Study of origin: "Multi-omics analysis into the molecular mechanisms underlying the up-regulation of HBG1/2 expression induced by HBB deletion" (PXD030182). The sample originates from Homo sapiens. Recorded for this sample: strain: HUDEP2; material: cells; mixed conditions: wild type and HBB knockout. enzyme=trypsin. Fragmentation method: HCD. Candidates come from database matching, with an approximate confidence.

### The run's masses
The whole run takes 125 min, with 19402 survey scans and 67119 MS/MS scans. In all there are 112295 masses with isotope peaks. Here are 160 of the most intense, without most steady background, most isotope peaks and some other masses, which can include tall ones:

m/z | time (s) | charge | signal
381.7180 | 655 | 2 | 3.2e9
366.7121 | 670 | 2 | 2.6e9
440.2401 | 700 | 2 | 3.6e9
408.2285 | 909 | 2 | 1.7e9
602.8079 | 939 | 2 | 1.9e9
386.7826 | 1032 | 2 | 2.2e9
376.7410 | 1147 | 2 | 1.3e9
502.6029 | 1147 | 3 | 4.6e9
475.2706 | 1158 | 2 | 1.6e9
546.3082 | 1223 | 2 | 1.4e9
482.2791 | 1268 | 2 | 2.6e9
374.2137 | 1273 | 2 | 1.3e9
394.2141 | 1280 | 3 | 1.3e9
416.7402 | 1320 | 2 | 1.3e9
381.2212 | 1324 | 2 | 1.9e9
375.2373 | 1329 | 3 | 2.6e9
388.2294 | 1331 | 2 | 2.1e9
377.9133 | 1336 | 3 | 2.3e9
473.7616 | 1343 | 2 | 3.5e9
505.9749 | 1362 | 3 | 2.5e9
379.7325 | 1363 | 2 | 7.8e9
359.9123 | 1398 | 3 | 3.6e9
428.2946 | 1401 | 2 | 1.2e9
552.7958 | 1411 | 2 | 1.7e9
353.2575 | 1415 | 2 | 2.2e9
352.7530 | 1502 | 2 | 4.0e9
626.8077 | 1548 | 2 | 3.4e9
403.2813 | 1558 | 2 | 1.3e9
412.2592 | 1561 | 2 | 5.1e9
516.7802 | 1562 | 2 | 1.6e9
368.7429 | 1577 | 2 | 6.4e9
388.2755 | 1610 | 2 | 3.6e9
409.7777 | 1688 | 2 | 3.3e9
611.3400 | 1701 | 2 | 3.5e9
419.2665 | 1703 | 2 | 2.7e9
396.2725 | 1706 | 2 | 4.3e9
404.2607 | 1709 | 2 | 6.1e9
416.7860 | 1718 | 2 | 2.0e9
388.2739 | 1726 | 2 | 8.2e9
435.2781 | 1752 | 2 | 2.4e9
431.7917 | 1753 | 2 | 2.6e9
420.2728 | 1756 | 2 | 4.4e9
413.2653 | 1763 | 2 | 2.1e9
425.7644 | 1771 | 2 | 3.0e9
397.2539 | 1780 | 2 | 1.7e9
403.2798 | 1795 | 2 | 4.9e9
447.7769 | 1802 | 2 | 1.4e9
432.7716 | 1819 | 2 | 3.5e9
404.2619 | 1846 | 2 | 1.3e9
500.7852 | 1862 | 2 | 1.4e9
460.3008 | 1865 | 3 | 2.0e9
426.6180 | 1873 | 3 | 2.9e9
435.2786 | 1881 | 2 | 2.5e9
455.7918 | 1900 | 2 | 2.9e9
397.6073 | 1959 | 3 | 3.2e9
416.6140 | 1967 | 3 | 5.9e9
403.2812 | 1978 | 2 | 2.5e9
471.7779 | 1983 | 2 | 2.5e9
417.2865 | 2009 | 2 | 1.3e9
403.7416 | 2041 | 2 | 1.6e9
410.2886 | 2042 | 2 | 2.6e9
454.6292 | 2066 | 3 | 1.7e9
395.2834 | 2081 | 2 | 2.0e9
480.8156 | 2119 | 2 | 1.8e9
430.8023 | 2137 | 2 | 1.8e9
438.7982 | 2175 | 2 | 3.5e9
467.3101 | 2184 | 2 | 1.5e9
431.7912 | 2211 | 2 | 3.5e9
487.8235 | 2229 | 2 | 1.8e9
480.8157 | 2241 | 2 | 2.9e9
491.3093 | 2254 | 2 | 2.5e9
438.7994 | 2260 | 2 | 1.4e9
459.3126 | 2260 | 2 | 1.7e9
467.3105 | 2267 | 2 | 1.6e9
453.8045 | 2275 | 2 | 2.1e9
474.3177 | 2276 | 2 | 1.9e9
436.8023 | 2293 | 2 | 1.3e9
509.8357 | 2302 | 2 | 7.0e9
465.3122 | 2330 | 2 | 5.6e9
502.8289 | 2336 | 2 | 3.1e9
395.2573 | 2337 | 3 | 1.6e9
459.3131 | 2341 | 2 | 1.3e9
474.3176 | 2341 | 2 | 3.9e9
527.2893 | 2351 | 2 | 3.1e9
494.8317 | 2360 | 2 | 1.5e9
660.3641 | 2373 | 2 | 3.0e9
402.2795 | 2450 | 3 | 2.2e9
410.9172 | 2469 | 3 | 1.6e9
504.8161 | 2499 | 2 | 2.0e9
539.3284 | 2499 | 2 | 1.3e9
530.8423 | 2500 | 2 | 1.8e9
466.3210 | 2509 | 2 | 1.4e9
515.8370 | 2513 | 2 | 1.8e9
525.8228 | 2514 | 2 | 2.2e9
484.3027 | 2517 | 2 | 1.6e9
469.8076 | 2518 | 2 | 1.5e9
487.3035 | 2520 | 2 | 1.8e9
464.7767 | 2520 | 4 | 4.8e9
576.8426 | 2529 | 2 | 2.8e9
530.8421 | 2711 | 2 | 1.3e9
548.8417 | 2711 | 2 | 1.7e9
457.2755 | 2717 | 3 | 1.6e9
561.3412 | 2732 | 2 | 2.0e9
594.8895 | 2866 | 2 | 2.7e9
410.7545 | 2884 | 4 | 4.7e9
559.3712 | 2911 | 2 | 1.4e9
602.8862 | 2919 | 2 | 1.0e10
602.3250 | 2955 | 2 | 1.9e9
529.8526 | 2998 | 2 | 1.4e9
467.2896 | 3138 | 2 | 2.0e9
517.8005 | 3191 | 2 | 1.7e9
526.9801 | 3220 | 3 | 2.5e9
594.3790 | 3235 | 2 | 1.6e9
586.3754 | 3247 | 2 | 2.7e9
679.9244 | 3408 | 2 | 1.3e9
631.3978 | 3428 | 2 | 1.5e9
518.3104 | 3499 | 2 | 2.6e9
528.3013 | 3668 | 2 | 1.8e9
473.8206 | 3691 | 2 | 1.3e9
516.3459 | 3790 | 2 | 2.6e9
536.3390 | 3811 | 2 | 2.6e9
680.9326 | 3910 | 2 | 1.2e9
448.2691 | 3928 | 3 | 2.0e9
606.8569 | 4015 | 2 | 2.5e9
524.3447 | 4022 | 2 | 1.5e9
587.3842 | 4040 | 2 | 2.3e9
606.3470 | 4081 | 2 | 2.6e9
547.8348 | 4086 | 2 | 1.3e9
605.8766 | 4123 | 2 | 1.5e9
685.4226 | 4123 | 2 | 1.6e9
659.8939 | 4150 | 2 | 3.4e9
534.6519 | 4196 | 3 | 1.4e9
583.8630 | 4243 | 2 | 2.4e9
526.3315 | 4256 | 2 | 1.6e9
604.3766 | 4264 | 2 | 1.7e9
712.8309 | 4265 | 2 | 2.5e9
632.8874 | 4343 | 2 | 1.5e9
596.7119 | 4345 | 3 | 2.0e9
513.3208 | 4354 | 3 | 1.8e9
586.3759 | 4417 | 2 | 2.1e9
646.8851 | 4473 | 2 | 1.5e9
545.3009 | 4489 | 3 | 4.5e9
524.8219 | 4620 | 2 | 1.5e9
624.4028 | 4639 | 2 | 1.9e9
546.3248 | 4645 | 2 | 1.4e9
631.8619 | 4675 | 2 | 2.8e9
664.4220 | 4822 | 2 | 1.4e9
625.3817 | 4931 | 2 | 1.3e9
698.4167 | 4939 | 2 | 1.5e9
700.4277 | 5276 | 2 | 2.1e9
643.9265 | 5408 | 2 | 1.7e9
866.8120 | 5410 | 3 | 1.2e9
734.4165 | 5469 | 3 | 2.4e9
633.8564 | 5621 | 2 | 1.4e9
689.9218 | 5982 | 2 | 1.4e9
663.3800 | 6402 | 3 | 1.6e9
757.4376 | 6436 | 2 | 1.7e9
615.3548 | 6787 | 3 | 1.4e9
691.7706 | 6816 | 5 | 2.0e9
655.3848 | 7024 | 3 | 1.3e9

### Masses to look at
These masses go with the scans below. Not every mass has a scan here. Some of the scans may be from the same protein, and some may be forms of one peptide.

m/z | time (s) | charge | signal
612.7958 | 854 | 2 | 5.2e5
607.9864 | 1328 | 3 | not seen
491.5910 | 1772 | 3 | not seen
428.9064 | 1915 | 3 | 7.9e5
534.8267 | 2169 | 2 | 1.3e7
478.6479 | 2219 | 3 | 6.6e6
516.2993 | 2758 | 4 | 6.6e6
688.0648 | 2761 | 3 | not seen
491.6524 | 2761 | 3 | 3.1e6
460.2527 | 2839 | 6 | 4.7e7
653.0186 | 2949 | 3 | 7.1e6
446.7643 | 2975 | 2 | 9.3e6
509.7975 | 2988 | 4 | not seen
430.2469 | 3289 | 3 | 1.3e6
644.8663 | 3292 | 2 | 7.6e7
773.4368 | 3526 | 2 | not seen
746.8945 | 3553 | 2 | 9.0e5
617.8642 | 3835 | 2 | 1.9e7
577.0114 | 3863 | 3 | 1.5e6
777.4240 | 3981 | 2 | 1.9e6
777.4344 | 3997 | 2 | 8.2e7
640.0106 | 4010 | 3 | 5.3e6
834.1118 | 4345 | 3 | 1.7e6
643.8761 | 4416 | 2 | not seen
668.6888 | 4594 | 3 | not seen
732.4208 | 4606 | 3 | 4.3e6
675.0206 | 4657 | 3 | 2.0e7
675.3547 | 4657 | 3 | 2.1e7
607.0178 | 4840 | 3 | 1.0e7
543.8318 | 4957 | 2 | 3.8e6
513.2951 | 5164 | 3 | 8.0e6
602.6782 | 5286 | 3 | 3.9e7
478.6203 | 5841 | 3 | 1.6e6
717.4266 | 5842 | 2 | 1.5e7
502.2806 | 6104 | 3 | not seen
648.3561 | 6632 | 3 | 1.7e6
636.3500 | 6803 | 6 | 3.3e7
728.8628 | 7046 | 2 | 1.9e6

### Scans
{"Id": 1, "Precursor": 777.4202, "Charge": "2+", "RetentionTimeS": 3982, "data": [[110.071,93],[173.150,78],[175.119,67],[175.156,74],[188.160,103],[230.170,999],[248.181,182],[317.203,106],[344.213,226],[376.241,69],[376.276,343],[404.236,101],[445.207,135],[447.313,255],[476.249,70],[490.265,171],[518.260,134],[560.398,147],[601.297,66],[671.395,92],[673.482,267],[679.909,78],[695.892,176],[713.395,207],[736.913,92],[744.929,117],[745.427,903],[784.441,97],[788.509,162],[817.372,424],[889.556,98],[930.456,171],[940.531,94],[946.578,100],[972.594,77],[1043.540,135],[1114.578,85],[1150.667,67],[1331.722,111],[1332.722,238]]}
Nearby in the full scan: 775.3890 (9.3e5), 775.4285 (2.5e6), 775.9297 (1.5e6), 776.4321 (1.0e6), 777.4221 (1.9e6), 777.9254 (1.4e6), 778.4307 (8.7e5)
Proposed sequence: [+229.1629]-NC[+71.0371]M[+15.9949]TDLLAK[+229.1629] 90%
Interpreted peaks:
230.170: tag ion
344.213: b1
376.276: y1
447.313: y2
490.265: a2
518.260: b2
560.398: y3
601.297: b3-CH4SO
673.482: y4
745.427: parent-CH4SO 2+
788.509: y5
817.372: b5-CH4SO
889.556: y6
930.456: b6-CH4SO
972.594: y7-CH4SO
1043.540: b7-CH4SO
1114.578: b8-CH4SO

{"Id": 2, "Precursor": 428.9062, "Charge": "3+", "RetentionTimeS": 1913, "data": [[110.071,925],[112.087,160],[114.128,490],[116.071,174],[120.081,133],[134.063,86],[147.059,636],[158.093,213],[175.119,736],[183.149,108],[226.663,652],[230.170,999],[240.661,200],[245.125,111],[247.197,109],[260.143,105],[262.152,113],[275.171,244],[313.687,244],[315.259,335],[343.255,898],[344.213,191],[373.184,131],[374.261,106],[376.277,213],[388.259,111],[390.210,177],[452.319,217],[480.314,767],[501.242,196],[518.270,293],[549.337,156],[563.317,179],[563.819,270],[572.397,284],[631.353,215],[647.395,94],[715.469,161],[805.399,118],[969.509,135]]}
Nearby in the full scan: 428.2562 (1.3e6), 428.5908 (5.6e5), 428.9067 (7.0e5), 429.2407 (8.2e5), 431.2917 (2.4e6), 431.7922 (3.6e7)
Proposed sequence: [+229.1629]-LHC[+71.0371]LQQSR 90%
Interpreted peaks:
110.071: H immonium
112.087: R-NH3 immonium
158.093: y1-NH3
175.119: y1
230.170: tag ion
240.661: b2 2+
245.125: y2-NH3
262.152: y2
315.259: a1
343.255: b1
373.184: y3-NH3
390.210: y3
452.319: a2
480.314: b2
501.242: y4-NH3
518.270: y4
631.353: y5
805.399: y6

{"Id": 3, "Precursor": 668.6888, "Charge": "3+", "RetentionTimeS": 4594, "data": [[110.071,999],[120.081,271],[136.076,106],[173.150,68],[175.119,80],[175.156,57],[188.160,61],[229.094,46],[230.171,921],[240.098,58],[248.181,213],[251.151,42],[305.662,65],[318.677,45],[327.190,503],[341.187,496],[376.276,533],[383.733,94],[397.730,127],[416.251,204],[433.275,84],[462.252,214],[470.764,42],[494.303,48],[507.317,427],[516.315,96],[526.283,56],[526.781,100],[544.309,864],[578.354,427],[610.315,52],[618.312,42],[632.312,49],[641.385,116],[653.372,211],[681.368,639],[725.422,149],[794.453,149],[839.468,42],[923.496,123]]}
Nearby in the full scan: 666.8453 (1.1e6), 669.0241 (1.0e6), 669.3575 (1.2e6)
Proposed sequence: [+229.1629]-WQHLEQNNFAMK[+229.1629] 99%
Interpreted peaks:
110.071: H immonium
120.081: F immonium
229.094: int NN
230.171: tag ion
251.151: int HL
341.187: b3 2+
376.276: y1
397.730: b4 2+
416.251: b1
462.252: b5 2+
507.317: y2
516.315: a2
526.283: b6 2+
544.309: b2
578.354: y3
653.372: a3
681.368: b3
725.422: y4
794.453: b4
839.468: y5
923.496: b5

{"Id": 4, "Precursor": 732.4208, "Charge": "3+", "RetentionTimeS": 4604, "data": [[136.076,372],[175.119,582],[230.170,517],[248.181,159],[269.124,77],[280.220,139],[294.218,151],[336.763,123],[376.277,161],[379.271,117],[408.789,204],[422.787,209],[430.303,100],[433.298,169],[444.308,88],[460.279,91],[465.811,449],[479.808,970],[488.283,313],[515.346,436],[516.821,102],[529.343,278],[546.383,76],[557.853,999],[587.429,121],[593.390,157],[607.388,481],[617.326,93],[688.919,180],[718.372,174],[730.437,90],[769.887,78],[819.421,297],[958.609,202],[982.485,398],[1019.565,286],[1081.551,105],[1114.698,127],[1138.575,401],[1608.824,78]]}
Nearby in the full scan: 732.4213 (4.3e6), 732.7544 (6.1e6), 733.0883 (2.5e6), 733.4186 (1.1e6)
Proposed sequence: [+229.1629]-K[+229.1629]LGSNVGVYTTEALER 99%
Interpreted peaks:
136.076: Y immonium
175.119: y1
230.170: tag ion
294.218: b1 2+
379.271: b3 2+
422.787: b4 2+
479.808: b5 2+
488.283: y4
529.343: b6 2+
557.853: b7 2+
587.429: b1
607.388: b8 2+
617.326: y5
688.919: b9 2+
718.372: y6
730.437: b10-H2O 2+
819.421: y7
958.609: b5
982.485: y8
1081.551: y9
1114.698: b7
1138.575: y10
1608.824: y15

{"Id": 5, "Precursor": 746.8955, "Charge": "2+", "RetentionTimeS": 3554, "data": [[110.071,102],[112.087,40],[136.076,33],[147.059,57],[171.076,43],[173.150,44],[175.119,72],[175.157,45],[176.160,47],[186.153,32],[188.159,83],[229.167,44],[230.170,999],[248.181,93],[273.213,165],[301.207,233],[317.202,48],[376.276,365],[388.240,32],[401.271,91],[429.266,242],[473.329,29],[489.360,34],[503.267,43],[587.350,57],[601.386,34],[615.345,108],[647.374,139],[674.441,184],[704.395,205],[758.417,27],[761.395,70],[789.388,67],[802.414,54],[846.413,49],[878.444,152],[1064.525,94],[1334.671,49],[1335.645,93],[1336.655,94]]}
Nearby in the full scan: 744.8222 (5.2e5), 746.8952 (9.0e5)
Proposed sequence: [+229.1629]-AQWC[+71.0371]GPC[+71.0371]K[+229.1629] 90%
Interpreted peaks:
230.170: tag ion
273.213: a1
301.207: b1
376.276: y1
401.271: a2
429.266: b2
587.350: a3
615.345: b3
647.374: y3
704.395: y4
761.395: a4
789.388: b4
846.413: b5
878.444: y5
1064.525: y6

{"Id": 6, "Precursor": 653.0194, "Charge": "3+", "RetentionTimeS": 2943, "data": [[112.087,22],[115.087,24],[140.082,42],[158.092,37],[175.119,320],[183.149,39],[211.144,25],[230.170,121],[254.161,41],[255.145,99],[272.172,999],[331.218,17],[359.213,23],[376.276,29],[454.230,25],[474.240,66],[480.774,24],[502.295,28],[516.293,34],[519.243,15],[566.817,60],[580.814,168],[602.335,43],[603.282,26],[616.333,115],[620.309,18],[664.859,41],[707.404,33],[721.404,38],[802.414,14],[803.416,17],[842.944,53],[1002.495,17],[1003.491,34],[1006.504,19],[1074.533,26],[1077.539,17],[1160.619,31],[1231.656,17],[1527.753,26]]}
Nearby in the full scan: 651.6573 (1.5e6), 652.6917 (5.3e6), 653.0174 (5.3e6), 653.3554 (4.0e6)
Proposed sequence: unidentified

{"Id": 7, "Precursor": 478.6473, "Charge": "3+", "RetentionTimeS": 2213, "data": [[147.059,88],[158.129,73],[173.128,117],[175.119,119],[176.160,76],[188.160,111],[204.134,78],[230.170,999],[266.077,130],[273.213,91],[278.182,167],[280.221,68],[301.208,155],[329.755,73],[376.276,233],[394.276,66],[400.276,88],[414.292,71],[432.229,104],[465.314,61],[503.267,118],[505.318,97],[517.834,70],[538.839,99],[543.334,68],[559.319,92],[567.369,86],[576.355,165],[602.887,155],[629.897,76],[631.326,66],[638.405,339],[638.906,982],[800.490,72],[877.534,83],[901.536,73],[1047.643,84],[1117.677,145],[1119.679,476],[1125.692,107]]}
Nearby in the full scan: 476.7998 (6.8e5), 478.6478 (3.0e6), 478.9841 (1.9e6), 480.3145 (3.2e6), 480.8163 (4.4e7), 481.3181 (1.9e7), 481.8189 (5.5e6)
Proposed sequence: [+229.1629]-K[+229.1629]VTAAEK[+229.1629] 90%
Interpreted peaks:
230.170: tag ion
376.276: y1
394.276: b3 2+
465.314: b5 2+
505.318: y2
576.355: y3

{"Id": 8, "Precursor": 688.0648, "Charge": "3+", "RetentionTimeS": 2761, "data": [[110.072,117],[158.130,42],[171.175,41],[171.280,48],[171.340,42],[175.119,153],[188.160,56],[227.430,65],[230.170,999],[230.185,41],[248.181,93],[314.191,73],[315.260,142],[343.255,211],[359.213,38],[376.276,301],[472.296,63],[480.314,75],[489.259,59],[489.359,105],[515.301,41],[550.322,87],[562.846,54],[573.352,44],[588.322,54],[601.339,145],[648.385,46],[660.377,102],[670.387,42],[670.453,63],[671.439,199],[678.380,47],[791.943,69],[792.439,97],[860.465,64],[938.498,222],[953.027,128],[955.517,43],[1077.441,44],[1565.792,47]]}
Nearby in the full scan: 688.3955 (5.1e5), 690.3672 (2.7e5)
Proposed sequence: [+229.1629]-IHTGEK[+229.1629]PYQC[+71.0371]K[+229.1629] 75%; else [+229.1629]-LHTGEK[+229.1629]PYQC[+71.0371]K[+229.1629] 15%
These differ only by I and L, which have the same mass.
Interpreted peaks (top candidate):
110.072: H immonium
230.170: tag ion
315.260: a1
343.255: b1
376.276: y1
480.314: b2
550.322: y2
562.846: b6 2+
648.385: y6 2+
678.380: y3
791.943: y9 2+
792.439: y9 2+ isotope
860.465: y10 2+
938.498: y5

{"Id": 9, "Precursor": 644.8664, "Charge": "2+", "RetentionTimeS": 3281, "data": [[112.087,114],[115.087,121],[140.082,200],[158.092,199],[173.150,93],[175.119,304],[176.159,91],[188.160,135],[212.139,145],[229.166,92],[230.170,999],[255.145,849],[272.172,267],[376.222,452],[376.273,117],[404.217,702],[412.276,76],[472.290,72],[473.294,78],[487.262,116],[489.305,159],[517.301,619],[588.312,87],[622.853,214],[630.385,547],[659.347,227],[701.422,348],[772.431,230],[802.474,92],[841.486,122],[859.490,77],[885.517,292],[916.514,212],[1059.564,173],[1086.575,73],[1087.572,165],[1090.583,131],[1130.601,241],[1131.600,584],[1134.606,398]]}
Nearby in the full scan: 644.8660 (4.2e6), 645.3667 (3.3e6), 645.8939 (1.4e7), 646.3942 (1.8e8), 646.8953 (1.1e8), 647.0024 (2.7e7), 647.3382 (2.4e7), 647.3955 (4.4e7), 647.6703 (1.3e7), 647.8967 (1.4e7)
Proposed sequence: [+229.1629]-C[+71.0371]LIATGGTPR 90%
Interpreted peaks:
112.087: R-NH3 immonium
158.092: y1-NH3
175.119: y1
230.170: tag ion
255.145: y2-NH3
272.172: y2
376.222: a1
404.217: b1
487.262: y5
489.305: a2
517.301: b2
588.312: y6
630.385: b3
659.347: y7
701.422: b4
772.431: y8
802.474: b5
841.486: b6-H2O
859.490: b6
885.517: y9
916.514: b7

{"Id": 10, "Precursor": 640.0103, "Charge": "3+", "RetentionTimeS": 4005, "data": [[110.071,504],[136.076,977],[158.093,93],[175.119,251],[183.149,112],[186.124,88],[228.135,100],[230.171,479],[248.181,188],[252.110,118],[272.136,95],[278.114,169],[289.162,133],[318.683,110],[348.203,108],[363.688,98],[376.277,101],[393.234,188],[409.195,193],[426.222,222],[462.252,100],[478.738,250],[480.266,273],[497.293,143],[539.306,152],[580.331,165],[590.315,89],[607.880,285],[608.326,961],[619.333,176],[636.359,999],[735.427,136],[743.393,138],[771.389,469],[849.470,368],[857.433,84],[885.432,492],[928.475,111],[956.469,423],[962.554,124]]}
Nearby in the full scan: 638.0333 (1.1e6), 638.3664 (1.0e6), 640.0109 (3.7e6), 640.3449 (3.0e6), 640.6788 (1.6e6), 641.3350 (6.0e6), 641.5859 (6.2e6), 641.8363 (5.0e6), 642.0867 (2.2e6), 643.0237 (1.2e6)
Proposed sequence: [+229.1629]-YSQYNALNVPLHNR 99%
Interpreted peaks:
110.071: H immonium
136.076: Y immonium
158.093: y1-NH3
175.119: y1
228.135: int LN
230.171: tag ion
252.110: int HN
272.136: y2-NH3
278.114: int YN
289.162: y2
318.683: y5 2+
348.203: int PLH
393.234: b1
409.195: y3-NH3
426.222: y3
462.252: b2-H2O
480.266: b2
539.306: y4
580.331: a3
590.315: b3-H2O
608.326: b3
619.333: y5-NH3
636.359: y5
735.427: y6
743.393: a4
771.389: b4
849.470: y7
857.433: a5
885.432: b5
928.475: a6
956.469: b6
962.554: y8

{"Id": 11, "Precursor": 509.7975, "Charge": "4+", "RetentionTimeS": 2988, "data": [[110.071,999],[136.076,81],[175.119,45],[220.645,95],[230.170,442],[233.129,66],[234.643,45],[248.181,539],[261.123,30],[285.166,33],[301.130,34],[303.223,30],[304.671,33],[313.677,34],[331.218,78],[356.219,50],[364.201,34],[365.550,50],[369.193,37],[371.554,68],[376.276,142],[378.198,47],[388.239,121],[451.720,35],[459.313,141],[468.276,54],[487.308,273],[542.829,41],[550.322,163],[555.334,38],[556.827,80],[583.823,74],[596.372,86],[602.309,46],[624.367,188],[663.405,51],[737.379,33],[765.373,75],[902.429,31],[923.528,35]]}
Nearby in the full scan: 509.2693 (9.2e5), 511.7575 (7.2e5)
Proposed sequence: [+229.1629]-THTGEK[+229.1629]PYIC[+71.0371]K[+229.1629] picked at isotope +1 90%
Interpreted peaks:
110.071: H immonium
136.076: Y immonium
230.170: tag ion
233.129: int PY-CO
234.643: b2 2+
261.123: int PY
285.166: b3 2+
303.223: a1
304.671: b4-H2O 2+
313.677: b4 2+
331.218: b1
369.193: b5-H2O 2+
371.554: b6 3+
376.276: y1
378.198: b5 2+
459.313: int EK[+229.1629]-CO
468.276: b2
487.308: int EK[+229.1629]
550.322: y2
556.827: b6 2+
663.405: y3
737.379: b5-H2O
923.528: y5

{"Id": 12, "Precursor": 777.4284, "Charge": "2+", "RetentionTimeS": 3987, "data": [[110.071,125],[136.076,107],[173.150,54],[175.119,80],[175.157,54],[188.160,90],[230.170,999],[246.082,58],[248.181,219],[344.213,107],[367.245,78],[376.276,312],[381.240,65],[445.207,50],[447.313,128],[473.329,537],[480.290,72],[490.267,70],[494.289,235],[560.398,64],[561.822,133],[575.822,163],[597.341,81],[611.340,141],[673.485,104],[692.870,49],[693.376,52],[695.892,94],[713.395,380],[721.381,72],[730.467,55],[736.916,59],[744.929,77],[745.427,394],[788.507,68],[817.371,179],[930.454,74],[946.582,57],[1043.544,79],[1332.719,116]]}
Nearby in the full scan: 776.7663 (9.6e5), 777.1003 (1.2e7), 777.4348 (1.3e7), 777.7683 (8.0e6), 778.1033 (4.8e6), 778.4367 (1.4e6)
The same precursor as scan 1 and at about the same time. Shared peaks include scan 1's b1, y1, y2, y3, y4 and y5.
Proposed sequence: [+229.1629]-NC[+71.0371]M[+15.9949]TDLLAK[+229.1629] 90%
Interpreted peaks:
230.170: tag ion
344.213: b1
376.276: y1
447.313: y2
490.267: a2
560.398: y3
673.485: y4
745.427: parent-CH4SO 2+
788.507: y5
817.371: b5-CH4SO
930.454: b6-CH4SO
1043.544: b7-CH4SO

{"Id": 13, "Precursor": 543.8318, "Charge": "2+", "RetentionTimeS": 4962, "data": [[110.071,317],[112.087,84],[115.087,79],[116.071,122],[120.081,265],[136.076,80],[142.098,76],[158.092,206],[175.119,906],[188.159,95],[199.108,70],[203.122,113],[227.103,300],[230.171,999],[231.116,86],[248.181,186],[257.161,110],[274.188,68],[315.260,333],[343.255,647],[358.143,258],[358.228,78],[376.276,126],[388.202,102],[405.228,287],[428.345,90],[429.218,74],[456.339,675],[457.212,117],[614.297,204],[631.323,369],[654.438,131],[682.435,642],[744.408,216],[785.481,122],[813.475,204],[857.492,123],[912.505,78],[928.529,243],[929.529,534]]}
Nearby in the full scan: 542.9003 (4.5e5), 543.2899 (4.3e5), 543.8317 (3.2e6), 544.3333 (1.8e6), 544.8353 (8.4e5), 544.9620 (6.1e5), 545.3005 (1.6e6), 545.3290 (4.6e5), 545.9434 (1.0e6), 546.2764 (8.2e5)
Proposed sequence: [+229.1629]-LLPEMVR 99%
Interpreted peaks:
112.087: R-NH3 immonium
158.092: y1-NH3
175.119: y1
199.108: int PE-CO
203.122: int MV-CO
227.103: int PE
230.171: tag ion
231.116: int MV
257.161: y2-NH3
274.188: y2
315.260: a1
343.255: b1
358.143: int PEM
388.202: y3-NH3
405.228: y3
428.345: a2
456.339: b2
457.212: int PEMV
614.297: y5-NH3
631.323: y5
654.438: a4
682.435: b4
744.408: y6
785.481: a5
813.475: b5

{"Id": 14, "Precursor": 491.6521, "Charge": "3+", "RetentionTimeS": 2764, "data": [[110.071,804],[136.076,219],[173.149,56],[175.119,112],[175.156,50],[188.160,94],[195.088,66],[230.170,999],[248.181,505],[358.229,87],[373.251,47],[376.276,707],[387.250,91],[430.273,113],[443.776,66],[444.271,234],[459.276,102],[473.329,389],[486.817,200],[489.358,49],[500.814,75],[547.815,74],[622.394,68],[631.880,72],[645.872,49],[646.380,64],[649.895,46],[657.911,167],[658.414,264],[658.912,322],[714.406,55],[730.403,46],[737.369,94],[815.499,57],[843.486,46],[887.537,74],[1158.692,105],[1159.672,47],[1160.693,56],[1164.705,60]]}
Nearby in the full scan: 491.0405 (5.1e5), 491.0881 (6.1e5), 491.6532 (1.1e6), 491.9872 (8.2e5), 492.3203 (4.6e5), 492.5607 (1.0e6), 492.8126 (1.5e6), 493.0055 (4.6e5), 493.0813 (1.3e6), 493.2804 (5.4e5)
Proposed sequence: [+229.1629]-GK[+229.1629]ENLPK[+229.1629] 95%
Interpreted peaks:
230.170: tag ion
376.276: y1
387.250: b3 2+
444.271: b4 2+
473.329: y2
500.814: b5 2+
887.537: b4

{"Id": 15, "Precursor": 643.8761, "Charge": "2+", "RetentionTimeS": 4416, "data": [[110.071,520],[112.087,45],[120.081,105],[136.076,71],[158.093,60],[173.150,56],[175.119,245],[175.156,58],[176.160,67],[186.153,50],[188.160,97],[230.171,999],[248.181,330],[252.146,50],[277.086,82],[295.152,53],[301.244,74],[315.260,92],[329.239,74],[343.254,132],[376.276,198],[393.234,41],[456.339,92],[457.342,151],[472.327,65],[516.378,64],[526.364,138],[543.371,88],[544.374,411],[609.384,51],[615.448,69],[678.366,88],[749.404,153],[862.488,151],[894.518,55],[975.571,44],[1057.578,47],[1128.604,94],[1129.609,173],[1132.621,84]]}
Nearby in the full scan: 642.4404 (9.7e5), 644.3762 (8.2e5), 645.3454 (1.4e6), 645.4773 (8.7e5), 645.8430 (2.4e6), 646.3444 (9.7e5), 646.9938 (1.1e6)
Proposed sequence: [+229.1629]-YGVEALLHR 99%
Interpreted peaks:
110.071: H immonium
112.087: R-NH3 immonium
136.076: Y immonium
158.093: y1-NH3
175.119: y1
230.171: tag ion
295.152: y2-NH3
393.234: b1
609.384: y5
678.366: b4
749.404: b5
862.488: b6
894.518: y8
975.571: b7

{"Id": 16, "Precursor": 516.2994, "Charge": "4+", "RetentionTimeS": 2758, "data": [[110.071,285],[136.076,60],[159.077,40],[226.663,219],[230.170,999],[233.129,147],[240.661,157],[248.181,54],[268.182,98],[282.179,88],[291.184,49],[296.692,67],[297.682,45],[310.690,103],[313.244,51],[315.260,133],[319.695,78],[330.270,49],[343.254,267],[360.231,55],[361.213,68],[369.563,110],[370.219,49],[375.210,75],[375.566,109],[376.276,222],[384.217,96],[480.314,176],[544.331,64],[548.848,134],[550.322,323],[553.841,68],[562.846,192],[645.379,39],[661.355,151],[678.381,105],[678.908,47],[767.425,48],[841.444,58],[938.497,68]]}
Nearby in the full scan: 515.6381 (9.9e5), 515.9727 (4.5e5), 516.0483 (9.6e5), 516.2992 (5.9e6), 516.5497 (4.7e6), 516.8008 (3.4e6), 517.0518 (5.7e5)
Proposed sequence: [+229.1629]-IHTGEK[+229.1629]PYQC[+71.0371]K[+229.1629] 75%; else [+229.1629]-LHTGEK[+229.1629]PYQC[+71.0371]K[+229.1629] 15%
These differ only by I and L, which have the same mass.
Interpreted peaks (top candidate):
110.071: H immonium
136.076: Y immonium
159.077: int TG
230.170: tag ion
240.661: b2 2+
282.179: b3-H2O 2+
291.184: b3 2+
310.690: b4-H2O 2+
315.260: a1
319.695: b4 2+
343.254: b1
375.210: b5-H2O 2+
375.566: b6 3+
376.276: y1
384.217: b5 2+
480.314: b2
544.331: int GEK[+229.1629]
550.322: y2
553.841: b6-H2O 2+
562.846: b6 2+
645.379: int TGEK[+229.1629]
661.355: y3-NH3
678.381: y3
767.425: b5
841.444: y4
938.497: y5

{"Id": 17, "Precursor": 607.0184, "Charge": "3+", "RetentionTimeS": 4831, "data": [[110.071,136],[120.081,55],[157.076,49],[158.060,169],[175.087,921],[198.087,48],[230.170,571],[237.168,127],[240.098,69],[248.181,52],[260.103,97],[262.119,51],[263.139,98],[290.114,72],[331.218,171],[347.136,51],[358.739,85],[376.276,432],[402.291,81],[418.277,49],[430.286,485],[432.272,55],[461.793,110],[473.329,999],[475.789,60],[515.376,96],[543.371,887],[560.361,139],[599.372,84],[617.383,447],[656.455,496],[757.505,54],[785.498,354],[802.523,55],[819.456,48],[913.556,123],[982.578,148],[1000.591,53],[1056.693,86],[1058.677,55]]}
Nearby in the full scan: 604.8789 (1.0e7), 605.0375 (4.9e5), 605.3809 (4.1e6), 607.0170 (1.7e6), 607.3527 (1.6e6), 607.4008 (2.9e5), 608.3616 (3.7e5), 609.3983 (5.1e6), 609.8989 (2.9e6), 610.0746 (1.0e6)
Proposed sequence: no reliable match

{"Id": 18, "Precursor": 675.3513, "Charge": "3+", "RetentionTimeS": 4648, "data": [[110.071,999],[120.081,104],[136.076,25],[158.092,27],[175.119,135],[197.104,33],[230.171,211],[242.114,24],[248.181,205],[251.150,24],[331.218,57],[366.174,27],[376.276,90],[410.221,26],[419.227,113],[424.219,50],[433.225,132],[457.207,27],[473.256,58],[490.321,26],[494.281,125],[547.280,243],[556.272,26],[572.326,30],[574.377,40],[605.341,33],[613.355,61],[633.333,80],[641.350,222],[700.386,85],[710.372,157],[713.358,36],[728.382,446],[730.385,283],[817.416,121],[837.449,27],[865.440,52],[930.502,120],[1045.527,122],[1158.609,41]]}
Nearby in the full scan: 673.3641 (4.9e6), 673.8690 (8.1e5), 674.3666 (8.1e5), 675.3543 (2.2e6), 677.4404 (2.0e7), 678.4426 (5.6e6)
Proposed sequence: [+229.1629]-TYFSHLDLSPGSSQVR picked at isotope +1 90%
Interpreted peaks:
110.071: H immonium
120.081: F immonium
136.076: Y immonium
158.092: y1-NH3
175.119: y1
230.171: tag ion
242.114: int SPG
251.150: int HL
331.218: b1
424.219: b5-H2O 2+
433.225: b5 2+
457.207: int PGSSQ
494.281: b2
547.280: b7 2+
556.272: int PGSSQV
613.355: a3
633.333: y6
641.350: b3
700.386: a4
710.372: b4-H2O
713.358: y7-NH3
728.382: b4
730.385: y7
817.416: y8
837.449: a5
865.440: b5
930.502: y9
1045.527: y10
1158.609: y11

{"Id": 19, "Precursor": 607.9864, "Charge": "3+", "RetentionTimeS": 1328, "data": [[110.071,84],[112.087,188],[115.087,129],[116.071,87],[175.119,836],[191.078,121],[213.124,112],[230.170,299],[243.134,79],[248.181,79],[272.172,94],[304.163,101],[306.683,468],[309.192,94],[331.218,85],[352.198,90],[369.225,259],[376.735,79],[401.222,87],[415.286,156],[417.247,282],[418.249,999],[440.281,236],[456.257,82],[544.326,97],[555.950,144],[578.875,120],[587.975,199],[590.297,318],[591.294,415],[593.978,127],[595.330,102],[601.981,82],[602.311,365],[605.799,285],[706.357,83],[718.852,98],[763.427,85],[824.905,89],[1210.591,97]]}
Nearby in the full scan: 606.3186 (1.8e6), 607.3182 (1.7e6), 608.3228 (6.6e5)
Proposed sequence: [+229.1629]-ARPPEEGEDSRPPR 90%
Interpreted peaks:
112.087: R-NH3 immonium
175.119: y1
230.170: tag ion
272.172: y2
306.683: y5 2+
352.198: y3-NH3
369.225: y3
440.281: b2-NH3
595.330: y5-NH3
601.981: parent-H2O 3+
602.311: parent-NH3 3+
605.799: b9 2+
718.852: b11-NH3 2+
763.427: b5-NH3
1210.591: b9

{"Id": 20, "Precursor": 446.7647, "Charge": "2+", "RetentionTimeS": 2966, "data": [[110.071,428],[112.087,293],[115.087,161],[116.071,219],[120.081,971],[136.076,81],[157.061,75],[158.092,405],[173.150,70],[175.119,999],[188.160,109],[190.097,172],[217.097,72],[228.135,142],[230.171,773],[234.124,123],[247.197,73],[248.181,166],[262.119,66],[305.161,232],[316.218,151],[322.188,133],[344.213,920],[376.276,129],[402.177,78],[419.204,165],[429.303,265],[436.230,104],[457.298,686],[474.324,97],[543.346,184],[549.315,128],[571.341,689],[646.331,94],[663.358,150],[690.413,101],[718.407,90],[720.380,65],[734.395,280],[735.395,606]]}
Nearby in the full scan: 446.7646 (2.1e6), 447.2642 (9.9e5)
Proposed sequence: no peptide assigned

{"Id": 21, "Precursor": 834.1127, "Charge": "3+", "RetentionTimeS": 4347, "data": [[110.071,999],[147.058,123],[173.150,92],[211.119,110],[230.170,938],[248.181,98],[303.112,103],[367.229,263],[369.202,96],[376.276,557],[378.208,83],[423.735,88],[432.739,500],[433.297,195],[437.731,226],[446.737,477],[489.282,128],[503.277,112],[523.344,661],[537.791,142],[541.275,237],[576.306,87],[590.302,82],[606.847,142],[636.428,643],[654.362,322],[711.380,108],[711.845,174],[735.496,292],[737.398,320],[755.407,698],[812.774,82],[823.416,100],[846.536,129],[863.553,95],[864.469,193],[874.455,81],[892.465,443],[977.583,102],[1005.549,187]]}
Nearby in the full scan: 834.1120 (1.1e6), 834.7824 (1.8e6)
Proposed sequence: [+229.1629]-HC[+71.0371]LTHIC[+71.0371]QDTNQVLFK[+229.1629] 90%
Interpreted peaks:
110.071: H immonium
230.170: tag ion
303.112: int C[+71.0371]Q
367.229: b1
369.202: b4-H2O 2+
376.276: y1
378.208: b4 2+
437.731: b5-H2O 2+
446.737: b5 2+
503.277: b6 2+
523.344: y2
541.275: b2
590.302: b7 2+
636.428: y3
654.362: b3
711.845: b9 2+
735.496: y4
737.398: b4-H2O
755.407: b4
846.536: y5-NH3
863.553: y5
864.469: a5
874.455: b5-H2O
892.465: b5
1005.549: b6

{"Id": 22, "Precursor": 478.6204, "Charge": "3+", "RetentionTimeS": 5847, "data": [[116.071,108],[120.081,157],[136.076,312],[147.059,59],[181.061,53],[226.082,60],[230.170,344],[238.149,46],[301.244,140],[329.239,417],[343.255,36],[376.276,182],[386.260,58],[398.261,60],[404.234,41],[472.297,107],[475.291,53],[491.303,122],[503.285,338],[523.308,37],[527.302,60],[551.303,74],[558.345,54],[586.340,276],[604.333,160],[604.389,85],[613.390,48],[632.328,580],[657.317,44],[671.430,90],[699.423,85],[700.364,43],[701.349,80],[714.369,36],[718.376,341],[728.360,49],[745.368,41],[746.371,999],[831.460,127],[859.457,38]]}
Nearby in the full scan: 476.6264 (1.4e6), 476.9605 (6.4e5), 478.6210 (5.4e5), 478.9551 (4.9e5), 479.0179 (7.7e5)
Proposed sequence: [+229.1629]-LENLMLDK[+229.1629] 99%
Interpreted peaks:
230.170: tag ion
343.255: b1
376.276: y1
472.297: b2
491.303: y2
558.345: a3
586.340: b3
604.389: y3
671.430: a4
699.423: b4

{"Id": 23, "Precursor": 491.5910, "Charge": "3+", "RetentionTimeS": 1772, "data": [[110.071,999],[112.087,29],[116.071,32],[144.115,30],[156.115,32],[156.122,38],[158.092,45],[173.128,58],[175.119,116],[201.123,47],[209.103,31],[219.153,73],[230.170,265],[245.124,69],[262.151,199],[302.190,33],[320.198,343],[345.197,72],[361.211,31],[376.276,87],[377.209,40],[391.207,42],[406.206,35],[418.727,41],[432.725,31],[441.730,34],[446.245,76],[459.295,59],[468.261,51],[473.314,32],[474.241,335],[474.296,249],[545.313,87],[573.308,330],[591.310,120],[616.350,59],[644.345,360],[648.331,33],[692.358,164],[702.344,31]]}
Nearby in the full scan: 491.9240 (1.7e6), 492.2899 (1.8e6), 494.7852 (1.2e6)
Proposed sequence: [+229.1629]-DEVAHTVTESR 99%
Interpreted peaks:
110.071: H immonium
112.087: R-NH3 immonium
158.092: y1-NH3
173.128: int TV-CO
175.119: y1
201.123: int TV
209.103: int AH
230.170: tag ion
245.124: y2-NH3
262.151: y2
345.197: b1
391.207: b5 2+
406.206: y7-H2O 2+
432.725: b6-H2O 2+
441.730: b6 2+
446.245: a2
474.241: b2
545.313: a3
573.308: b3
591.310: y5
616.350: a4
644.345: b4
692.358: y6

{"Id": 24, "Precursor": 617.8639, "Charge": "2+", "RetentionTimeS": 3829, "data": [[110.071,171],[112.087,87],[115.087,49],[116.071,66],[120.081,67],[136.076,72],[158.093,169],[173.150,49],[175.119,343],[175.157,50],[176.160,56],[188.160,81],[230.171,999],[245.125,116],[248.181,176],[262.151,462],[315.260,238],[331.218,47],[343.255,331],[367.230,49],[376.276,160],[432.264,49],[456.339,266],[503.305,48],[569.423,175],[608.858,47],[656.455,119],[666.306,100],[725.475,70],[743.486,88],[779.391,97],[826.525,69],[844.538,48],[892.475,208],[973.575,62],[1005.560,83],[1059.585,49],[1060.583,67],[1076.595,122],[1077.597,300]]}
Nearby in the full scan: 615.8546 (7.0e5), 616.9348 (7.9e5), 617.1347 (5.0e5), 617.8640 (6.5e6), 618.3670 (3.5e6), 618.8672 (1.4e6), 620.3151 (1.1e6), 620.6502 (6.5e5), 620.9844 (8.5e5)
Proposed sequence: [+229.1629]-ILLSSTESR 99%
Interpreted peaks:
112.087: R-NH3 immonium
158.093: y1-NH3
175.119: y1
230.171: tag ion
245.125: y2-NH3
262.151: y2
315.260: a1
343.255: b1
456.339: b2
569.423: b3
608.858: parent-H2O 2+
656.455: b4
666.306: y6
725.475: b5-H2O
743.486: b5
779.391: y7
826.525: b6-H2O
844.538: b6
892.475: y8
973.575: b7

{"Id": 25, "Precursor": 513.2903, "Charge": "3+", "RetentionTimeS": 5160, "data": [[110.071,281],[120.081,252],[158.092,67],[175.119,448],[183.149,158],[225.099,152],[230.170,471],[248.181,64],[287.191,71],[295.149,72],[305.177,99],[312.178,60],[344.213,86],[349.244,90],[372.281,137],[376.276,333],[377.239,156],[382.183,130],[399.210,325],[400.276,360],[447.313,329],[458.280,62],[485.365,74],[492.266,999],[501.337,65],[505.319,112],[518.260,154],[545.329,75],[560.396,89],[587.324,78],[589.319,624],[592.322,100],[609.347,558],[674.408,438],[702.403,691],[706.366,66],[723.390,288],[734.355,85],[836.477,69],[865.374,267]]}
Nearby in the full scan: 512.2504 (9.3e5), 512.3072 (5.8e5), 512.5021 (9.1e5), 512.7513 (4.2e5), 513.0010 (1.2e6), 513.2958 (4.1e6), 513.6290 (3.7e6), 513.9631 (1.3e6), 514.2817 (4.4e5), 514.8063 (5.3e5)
Compared with scan 1, the neutral mass is about 15.98 Da lighter. Shared peaks include that scan's b1, b2, y1, y2 and y3.
Proposed sequence: [+229.1629]-NC[+71.0371]MTDLLAK[+229.1629] 90%
Interpreted peaks:
230.170: tag ion
344.213: b1
376.276: y1
447.313: y2
518.260: b2
560.396: y3
865.374: b5

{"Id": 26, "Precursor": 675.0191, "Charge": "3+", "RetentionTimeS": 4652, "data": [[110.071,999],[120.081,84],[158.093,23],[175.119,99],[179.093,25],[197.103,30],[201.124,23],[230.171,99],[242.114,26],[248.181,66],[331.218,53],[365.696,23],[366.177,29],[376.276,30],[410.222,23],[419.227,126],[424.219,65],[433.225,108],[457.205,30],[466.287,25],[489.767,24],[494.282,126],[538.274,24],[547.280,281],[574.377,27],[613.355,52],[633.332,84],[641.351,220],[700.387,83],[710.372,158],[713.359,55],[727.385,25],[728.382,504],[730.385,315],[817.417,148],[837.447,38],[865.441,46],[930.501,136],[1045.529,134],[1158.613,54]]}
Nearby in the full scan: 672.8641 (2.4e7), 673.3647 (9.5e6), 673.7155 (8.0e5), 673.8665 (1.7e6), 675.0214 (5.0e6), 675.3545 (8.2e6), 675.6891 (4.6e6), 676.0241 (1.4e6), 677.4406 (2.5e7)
Proposed sequence: [+229.1629]-TYFSHLDLSPGSSQVR 99%
Interpreted peaks:
110.071: H immonium
120.081: F immonium
158.093: y1-NH3
175.119: y1
201.124: int LS
230.171: tag ion
242.114: int SPG
331.218: b1
365.696: y7 2+
366.177: int HLD
424.219: b5-H2O 2+
433.225: b5 2+
457.205: int PGSSQ
466.287: a2
489.767: b6 2+
494.282: b2
538.274: b7-H2O 2+
547.280: b7 2+
613.355: a3
633.332: y6
641.351: b3
700.387: a4
710.372: b4-H2O
713.359: y7-NH3
728.382: b4
730.385: y7
817.417: y8
837.447: a5
865.441: b5
930.501: y9
1045.529: y10
1158.613: y11

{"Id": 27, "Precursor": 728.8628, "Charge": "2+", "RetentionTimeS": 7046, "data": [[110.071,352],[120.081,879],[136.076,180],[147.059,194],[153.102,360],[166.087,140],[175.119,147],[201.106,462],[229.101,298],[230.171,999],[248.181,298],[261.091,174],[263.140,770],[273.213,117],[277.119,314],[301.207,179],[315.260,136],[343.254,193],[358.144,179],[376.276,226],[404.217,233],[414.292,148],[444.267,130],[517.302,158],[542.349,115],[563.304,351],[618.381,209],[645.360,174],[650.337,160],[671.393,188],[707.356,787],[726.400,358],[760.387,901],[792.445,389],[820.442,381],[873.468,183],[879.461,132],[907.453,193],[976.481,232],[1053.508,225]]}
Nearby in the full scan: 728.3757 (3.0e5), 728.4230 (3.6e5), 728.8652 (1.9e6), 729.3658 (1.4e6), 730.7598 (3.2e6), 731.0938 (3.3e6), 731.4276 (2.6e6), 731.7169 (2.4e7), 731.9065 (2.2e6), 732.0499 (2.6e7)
Proposed sequence: [+229.1629]-C[+71.0371]LQDFC[+71.0371]LPF 85%
Interpreted peaks:
120.081: F immonium
166.087: y1
230.171: tag ion
263.140: y2
404.217: b1
517.302: b2
645.360: b3
760.387: b4
879.461: a5
907.453: b5
1053.508: y8

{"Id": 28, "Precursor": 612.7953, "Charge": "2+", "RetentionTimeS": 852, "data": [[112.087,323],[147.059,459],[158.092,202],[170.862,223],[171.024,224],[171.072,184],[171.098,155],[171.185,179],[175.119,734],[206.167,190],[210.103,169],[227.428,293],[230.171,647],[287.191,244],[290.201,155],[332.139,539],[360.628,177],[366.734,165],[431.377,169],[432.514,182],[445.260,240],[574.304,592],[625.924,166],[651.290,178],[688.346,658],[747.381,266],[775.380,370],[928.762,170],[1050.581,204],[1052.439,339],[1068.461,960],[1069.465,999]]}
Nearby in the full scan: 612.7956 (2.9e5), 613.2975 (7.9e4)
Proposed sequence: [+229.1629]-GTGENSTC[+71.0371]R 90%
Interpreted peaks:
112.087: R-NH3 immonium
158.092: y1-NH3
175.119: y1
230.171: tag ion
287.191: b1
332.139: y2-NH3
445.260: b3
574.304: b4
651.290: y5
688.346: b5
747.381: a6
775.380: b6

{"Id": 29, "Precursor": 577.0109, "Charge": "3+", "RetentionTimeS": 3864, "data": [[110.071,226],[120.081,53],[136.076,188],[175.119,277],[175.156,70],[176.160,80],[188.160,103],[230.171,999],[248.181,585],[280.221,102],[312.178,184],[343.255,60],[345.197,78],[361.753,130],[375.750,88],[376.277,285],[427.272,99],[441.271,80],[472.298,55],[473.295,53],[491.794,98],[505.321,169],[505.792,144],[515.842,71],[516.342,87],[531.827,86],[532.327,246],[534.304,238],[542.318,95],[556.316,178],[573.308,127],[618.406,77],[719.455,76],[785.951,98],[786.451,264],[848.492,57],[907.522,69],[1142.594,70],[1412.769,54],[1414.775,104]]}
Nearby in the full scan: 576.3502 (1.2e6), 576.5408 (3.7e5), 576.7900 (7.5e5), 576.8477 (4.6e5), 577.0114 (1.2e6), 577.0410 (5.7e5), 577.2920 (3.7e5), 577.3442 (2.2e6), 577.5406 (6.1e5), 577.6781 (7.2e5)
Proposed sequence: [+229.1629]-K[+229.1629]YMETIEK[+229.1629] 99%
Interpreted peaks:
136.076: Y immonium
230.171: tag ion
375.750: b2 2+
376.277: y1
441.271: b3 2+
505.321: y2
505.792: b4 2+
556.316: b5 2+
618.406: y3
719.455: y4
848.492: y5
1142.594: y7

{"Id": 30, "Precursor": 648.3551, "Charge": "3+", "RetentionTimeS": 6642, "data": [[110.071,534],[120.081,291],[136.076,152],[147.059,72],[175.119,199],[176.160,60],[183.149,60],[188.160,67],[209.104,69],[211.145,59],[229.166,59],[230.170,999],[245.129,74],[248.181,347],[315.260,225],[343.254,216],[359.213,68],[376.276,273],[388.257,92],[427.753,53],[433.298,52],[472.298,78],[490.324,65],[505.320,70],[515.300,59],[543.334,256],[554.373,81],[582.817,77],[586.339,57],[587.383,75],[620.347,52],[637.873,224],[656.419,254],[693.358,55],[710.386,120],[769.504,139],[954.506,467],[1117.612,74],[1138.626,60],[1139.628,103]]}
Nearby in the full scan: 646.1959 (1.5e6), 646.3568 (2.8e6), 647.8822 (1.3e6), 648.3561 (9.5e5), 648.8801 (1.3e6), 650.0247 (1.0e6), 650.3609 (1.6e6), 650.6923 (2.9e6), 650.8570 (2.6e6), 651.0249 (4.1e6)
Proposed sequence: no confident match

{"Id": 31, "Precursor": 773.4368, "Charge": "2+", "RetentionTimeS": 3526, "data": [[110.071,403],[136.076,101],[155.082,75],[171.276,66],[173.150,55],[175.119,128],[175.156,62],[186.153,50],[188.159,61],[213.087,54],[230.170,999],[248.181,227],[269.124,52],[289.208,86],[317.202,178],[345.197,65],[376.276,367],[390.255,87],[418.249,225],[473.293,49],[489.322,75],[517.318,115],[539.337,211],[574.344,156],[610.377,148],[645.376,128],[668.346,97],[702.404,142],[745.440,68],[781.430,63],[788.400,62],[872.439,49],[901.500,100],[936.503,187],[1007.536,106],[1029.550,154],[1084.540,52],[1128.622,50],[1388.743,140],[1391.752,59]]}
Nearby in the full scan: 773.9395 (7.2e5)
Proposed sequence: [+229.1629]-STVGAGAYAYK[+229.1629] 99%
Interpreted peaks:
136.076: Y immonium
230.170: tag ion
289.208: a1
317.202: b1
376.276: y1
390.255: a2
418.249: b2
489.322: a3
517.318: b3
539.337: y2
574.344: b4
610.377: y3
645.376: b5
702.404: b6
901.500: y6
936.503: b8
1007.536: b9
1029.550: y8
1128.622: y9

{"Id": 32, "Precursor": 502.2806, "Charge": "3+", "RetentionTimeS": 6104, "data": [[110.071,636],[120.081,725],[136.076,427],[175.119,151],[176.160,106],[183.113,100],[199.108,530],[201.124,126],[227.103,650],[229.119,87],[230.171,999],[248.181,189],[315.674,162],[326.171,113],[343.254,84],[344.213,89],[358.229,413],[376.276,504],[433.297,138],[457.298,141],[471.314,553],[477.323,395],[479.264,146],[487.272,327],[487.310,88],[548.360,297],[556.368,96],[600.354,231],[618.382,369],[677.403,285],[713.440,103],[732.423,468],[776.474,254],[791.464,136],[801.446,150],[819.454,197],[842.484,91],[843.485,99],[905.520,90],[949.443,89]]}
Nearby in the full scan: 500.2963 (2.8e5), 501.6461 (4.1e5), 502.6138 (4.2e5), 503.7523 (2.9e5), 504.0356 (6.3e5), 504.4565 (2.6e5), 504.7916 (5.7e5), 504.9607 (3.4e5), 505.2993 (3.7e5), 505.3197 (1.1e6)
Proposed sequence: no reliable match

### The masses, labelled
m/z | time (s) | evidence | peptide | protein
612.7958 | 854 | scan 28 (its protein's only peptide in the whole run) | [+229.1629]-GTGENSTC[+71.0371]R | FAT1 (rests on one peptide)
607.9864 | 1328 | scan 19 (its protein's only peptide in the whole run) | [+229.1629]-ARPPEEGEDSRPPR | KMT2D (rests on one peptide)
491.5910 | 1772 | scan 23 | [+229.1629]-DEVAHTVTESR | AKT2
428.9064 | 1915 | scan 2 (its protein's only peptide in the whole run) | [+229.1629]-LHC[+71.0371]LQQSR | MKS1 (rests on one peptide)
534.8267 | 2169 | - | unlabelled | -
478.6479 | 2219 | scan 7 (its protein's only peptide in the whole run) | [+229.1629]-K[+229.1629]VTAAEK[+229.1629] | UBR3 (rests on one peptide)
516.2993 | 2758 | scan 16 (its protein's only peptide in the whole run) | [+229.1629]-IHTGEK[+229.1629]PYQC[+71.0371]K[+229.1629] (I or L uncertain) | ZNF121 (or a close relative) (rests on one peptide)
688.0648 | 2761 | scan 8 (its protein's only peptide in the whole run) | [+229.1629]-IHTGEK[+229.1629]PYQC[+71.0371]K[+229.1629] (I or L uncertain) | ZNF121 (or a close relative) (rests on one peptide)
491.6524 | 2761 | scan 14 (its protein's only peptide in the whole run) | [+229.1629]-GK[+229.1629]ENLPK[+229.1629] | MTMR2 (rests on one peptide)
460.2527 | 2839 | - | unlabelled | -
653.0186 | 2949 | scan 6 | unlabelled | -
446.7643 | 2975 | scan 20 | unlabelled | -
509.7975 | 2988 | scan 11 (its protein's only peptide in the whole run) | [+229.1629]-THTGEK[+229.1629]PYIC[+71.0371]K[+229.1629] picked at isotope +1 | ZNF121 (or a close relative) (rests on one peptide)
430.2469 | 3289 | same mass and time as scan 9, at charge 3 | [+229.1629]-C[+71.0371]LIATGGTPR | AIFM1
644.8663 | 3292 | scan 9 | [+229.1629]-C[+71.0371]LIATGGTPR | AIFM1
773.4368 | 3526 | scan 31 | [+229.1629]-STVGAGAYAYK[+229.1629] | AIFM1
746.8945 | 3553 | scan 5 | [+229.1629]-AQWC[+71.0371]GPC[+71.0371]K[+229.1629] | TXN2
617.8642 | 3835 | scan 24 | [+229.1629]-ILLSSTESR | PPP1R21
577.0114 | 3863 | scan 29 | [+229.1629]-K[+229.1629]YMETIEK[+229.1629] | PPP1R21
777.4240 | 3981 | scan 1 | [+229.1629]-NC[+71.0371]M[+15.9949]TDLLAK[+229.1629] | REEP5
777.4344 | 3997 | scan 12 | [+229.1629]-NC[+71.0371]M[+15.9949]TDLLAK[+229.1629] | REEP5
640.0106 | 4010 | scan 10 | [+229.1629]-YSQYNALNVPLHNR | PPP1R21
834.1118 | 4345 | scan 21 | [+229.1629]-HC[+71.0371]LTHIC[+71.0371]QDTNQVLFK[+229.1629] | KANSL2
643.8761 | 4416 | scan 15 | [+229.1629]-YGVEALLHR | KANSL2
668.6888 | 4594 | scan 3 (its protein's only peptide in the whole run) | [+229.1629]-WQHLEQNNFAMK[+229.1629] | IFT74 (rests on one peptide)
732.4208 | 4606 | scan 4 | [+229.1629]-K[+229.1629]LGSNVGVYTTEALER | HBQ1 (or a close relative)
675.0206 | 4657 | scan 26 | [+229.1629]-TYFSHLDLSPGSSQVR | HBQ1 (or a close relative)
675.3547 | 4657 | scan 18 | [+229.1629]-TYFSHLDLSPGSSQVR picked at isotope +1 | HBQ1 (or a close relative)
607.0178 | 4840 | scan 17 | unlabelled | -
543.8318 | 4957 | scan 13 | [+229.1629]-LLPEMVR | POFUT2
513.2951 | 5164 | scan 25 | [+229.1629]-NC[+71.0371]MTDLLAK[+229.1629] | REEP5
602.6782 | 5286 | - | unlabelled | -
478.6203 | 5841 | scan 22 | [+229.1629]-LENLMLDK[+229.1629] | AKT2 (or a close relative)
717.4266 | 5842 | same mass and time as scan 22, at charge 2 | [+229.1629]-LENLMLDK[+229.1629] | AKT2 (or a close relative)
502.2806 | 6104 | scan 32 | unlabelled | -
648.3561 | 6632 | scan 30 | unlabelled | -
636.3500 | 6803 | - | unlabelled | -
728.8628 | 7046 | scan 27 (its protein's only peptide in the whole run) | [+229.1629]-C[+71.0371]LQDFC[+71.0371]LPF | UBR3 (rests on one peptide)

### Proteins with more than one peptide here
- Scans 4, 18 and 26: 2 peptides of Hemoglobin subunit theta-1 (HBQ1, P09105). These scans cover residues 17-32 and 42-57 of its 142 residues.
- Scans 7 and 27: 2 peptides of E3 ubiquitin-protein ligase UBR3 (UBR3, Q6ZT12). These scans cover residues 1168-1174 and 1645-1653 of its 1888 residues.
- Scans 8, 11 and 16: 2 peptides of Zinc finger protein 121 (ZNF121, P58317). These scans cover residues 193-203 and 333-343 of its 390 residues. Each could also come from a close relative.
- Scans 9 and 31: 2 peptides of Apoptosis-inducing factor 1, mitochondrial (AIFM1, O95831). These scans cover residues 76-86 and 256-265 of its 613 residues.
- Scans 10, 24 and 29: 3 peptides of Protein phosphatase 1 regulatory subunit 21 (PPP1R21, Q6ZMI0). These scans cover residues 164-171, 233-246 and 550-558 of its 780 residues.
- Scans 15 and 21: 2 peptides of KAT8 regulatory NSL complex subunit 2 (KANSL2, Q9H9L4). These scans cover residues 268-276 and 321-336 of its 492 residues.
- Scans 22 and 23: 2 peptides of RAC-beta serine/threonine-protein kinase (AKT2, P31751). These scans cover residues 192-202 and 278-285 of its 481 residues. 1 of the peptides could also come from a close relative.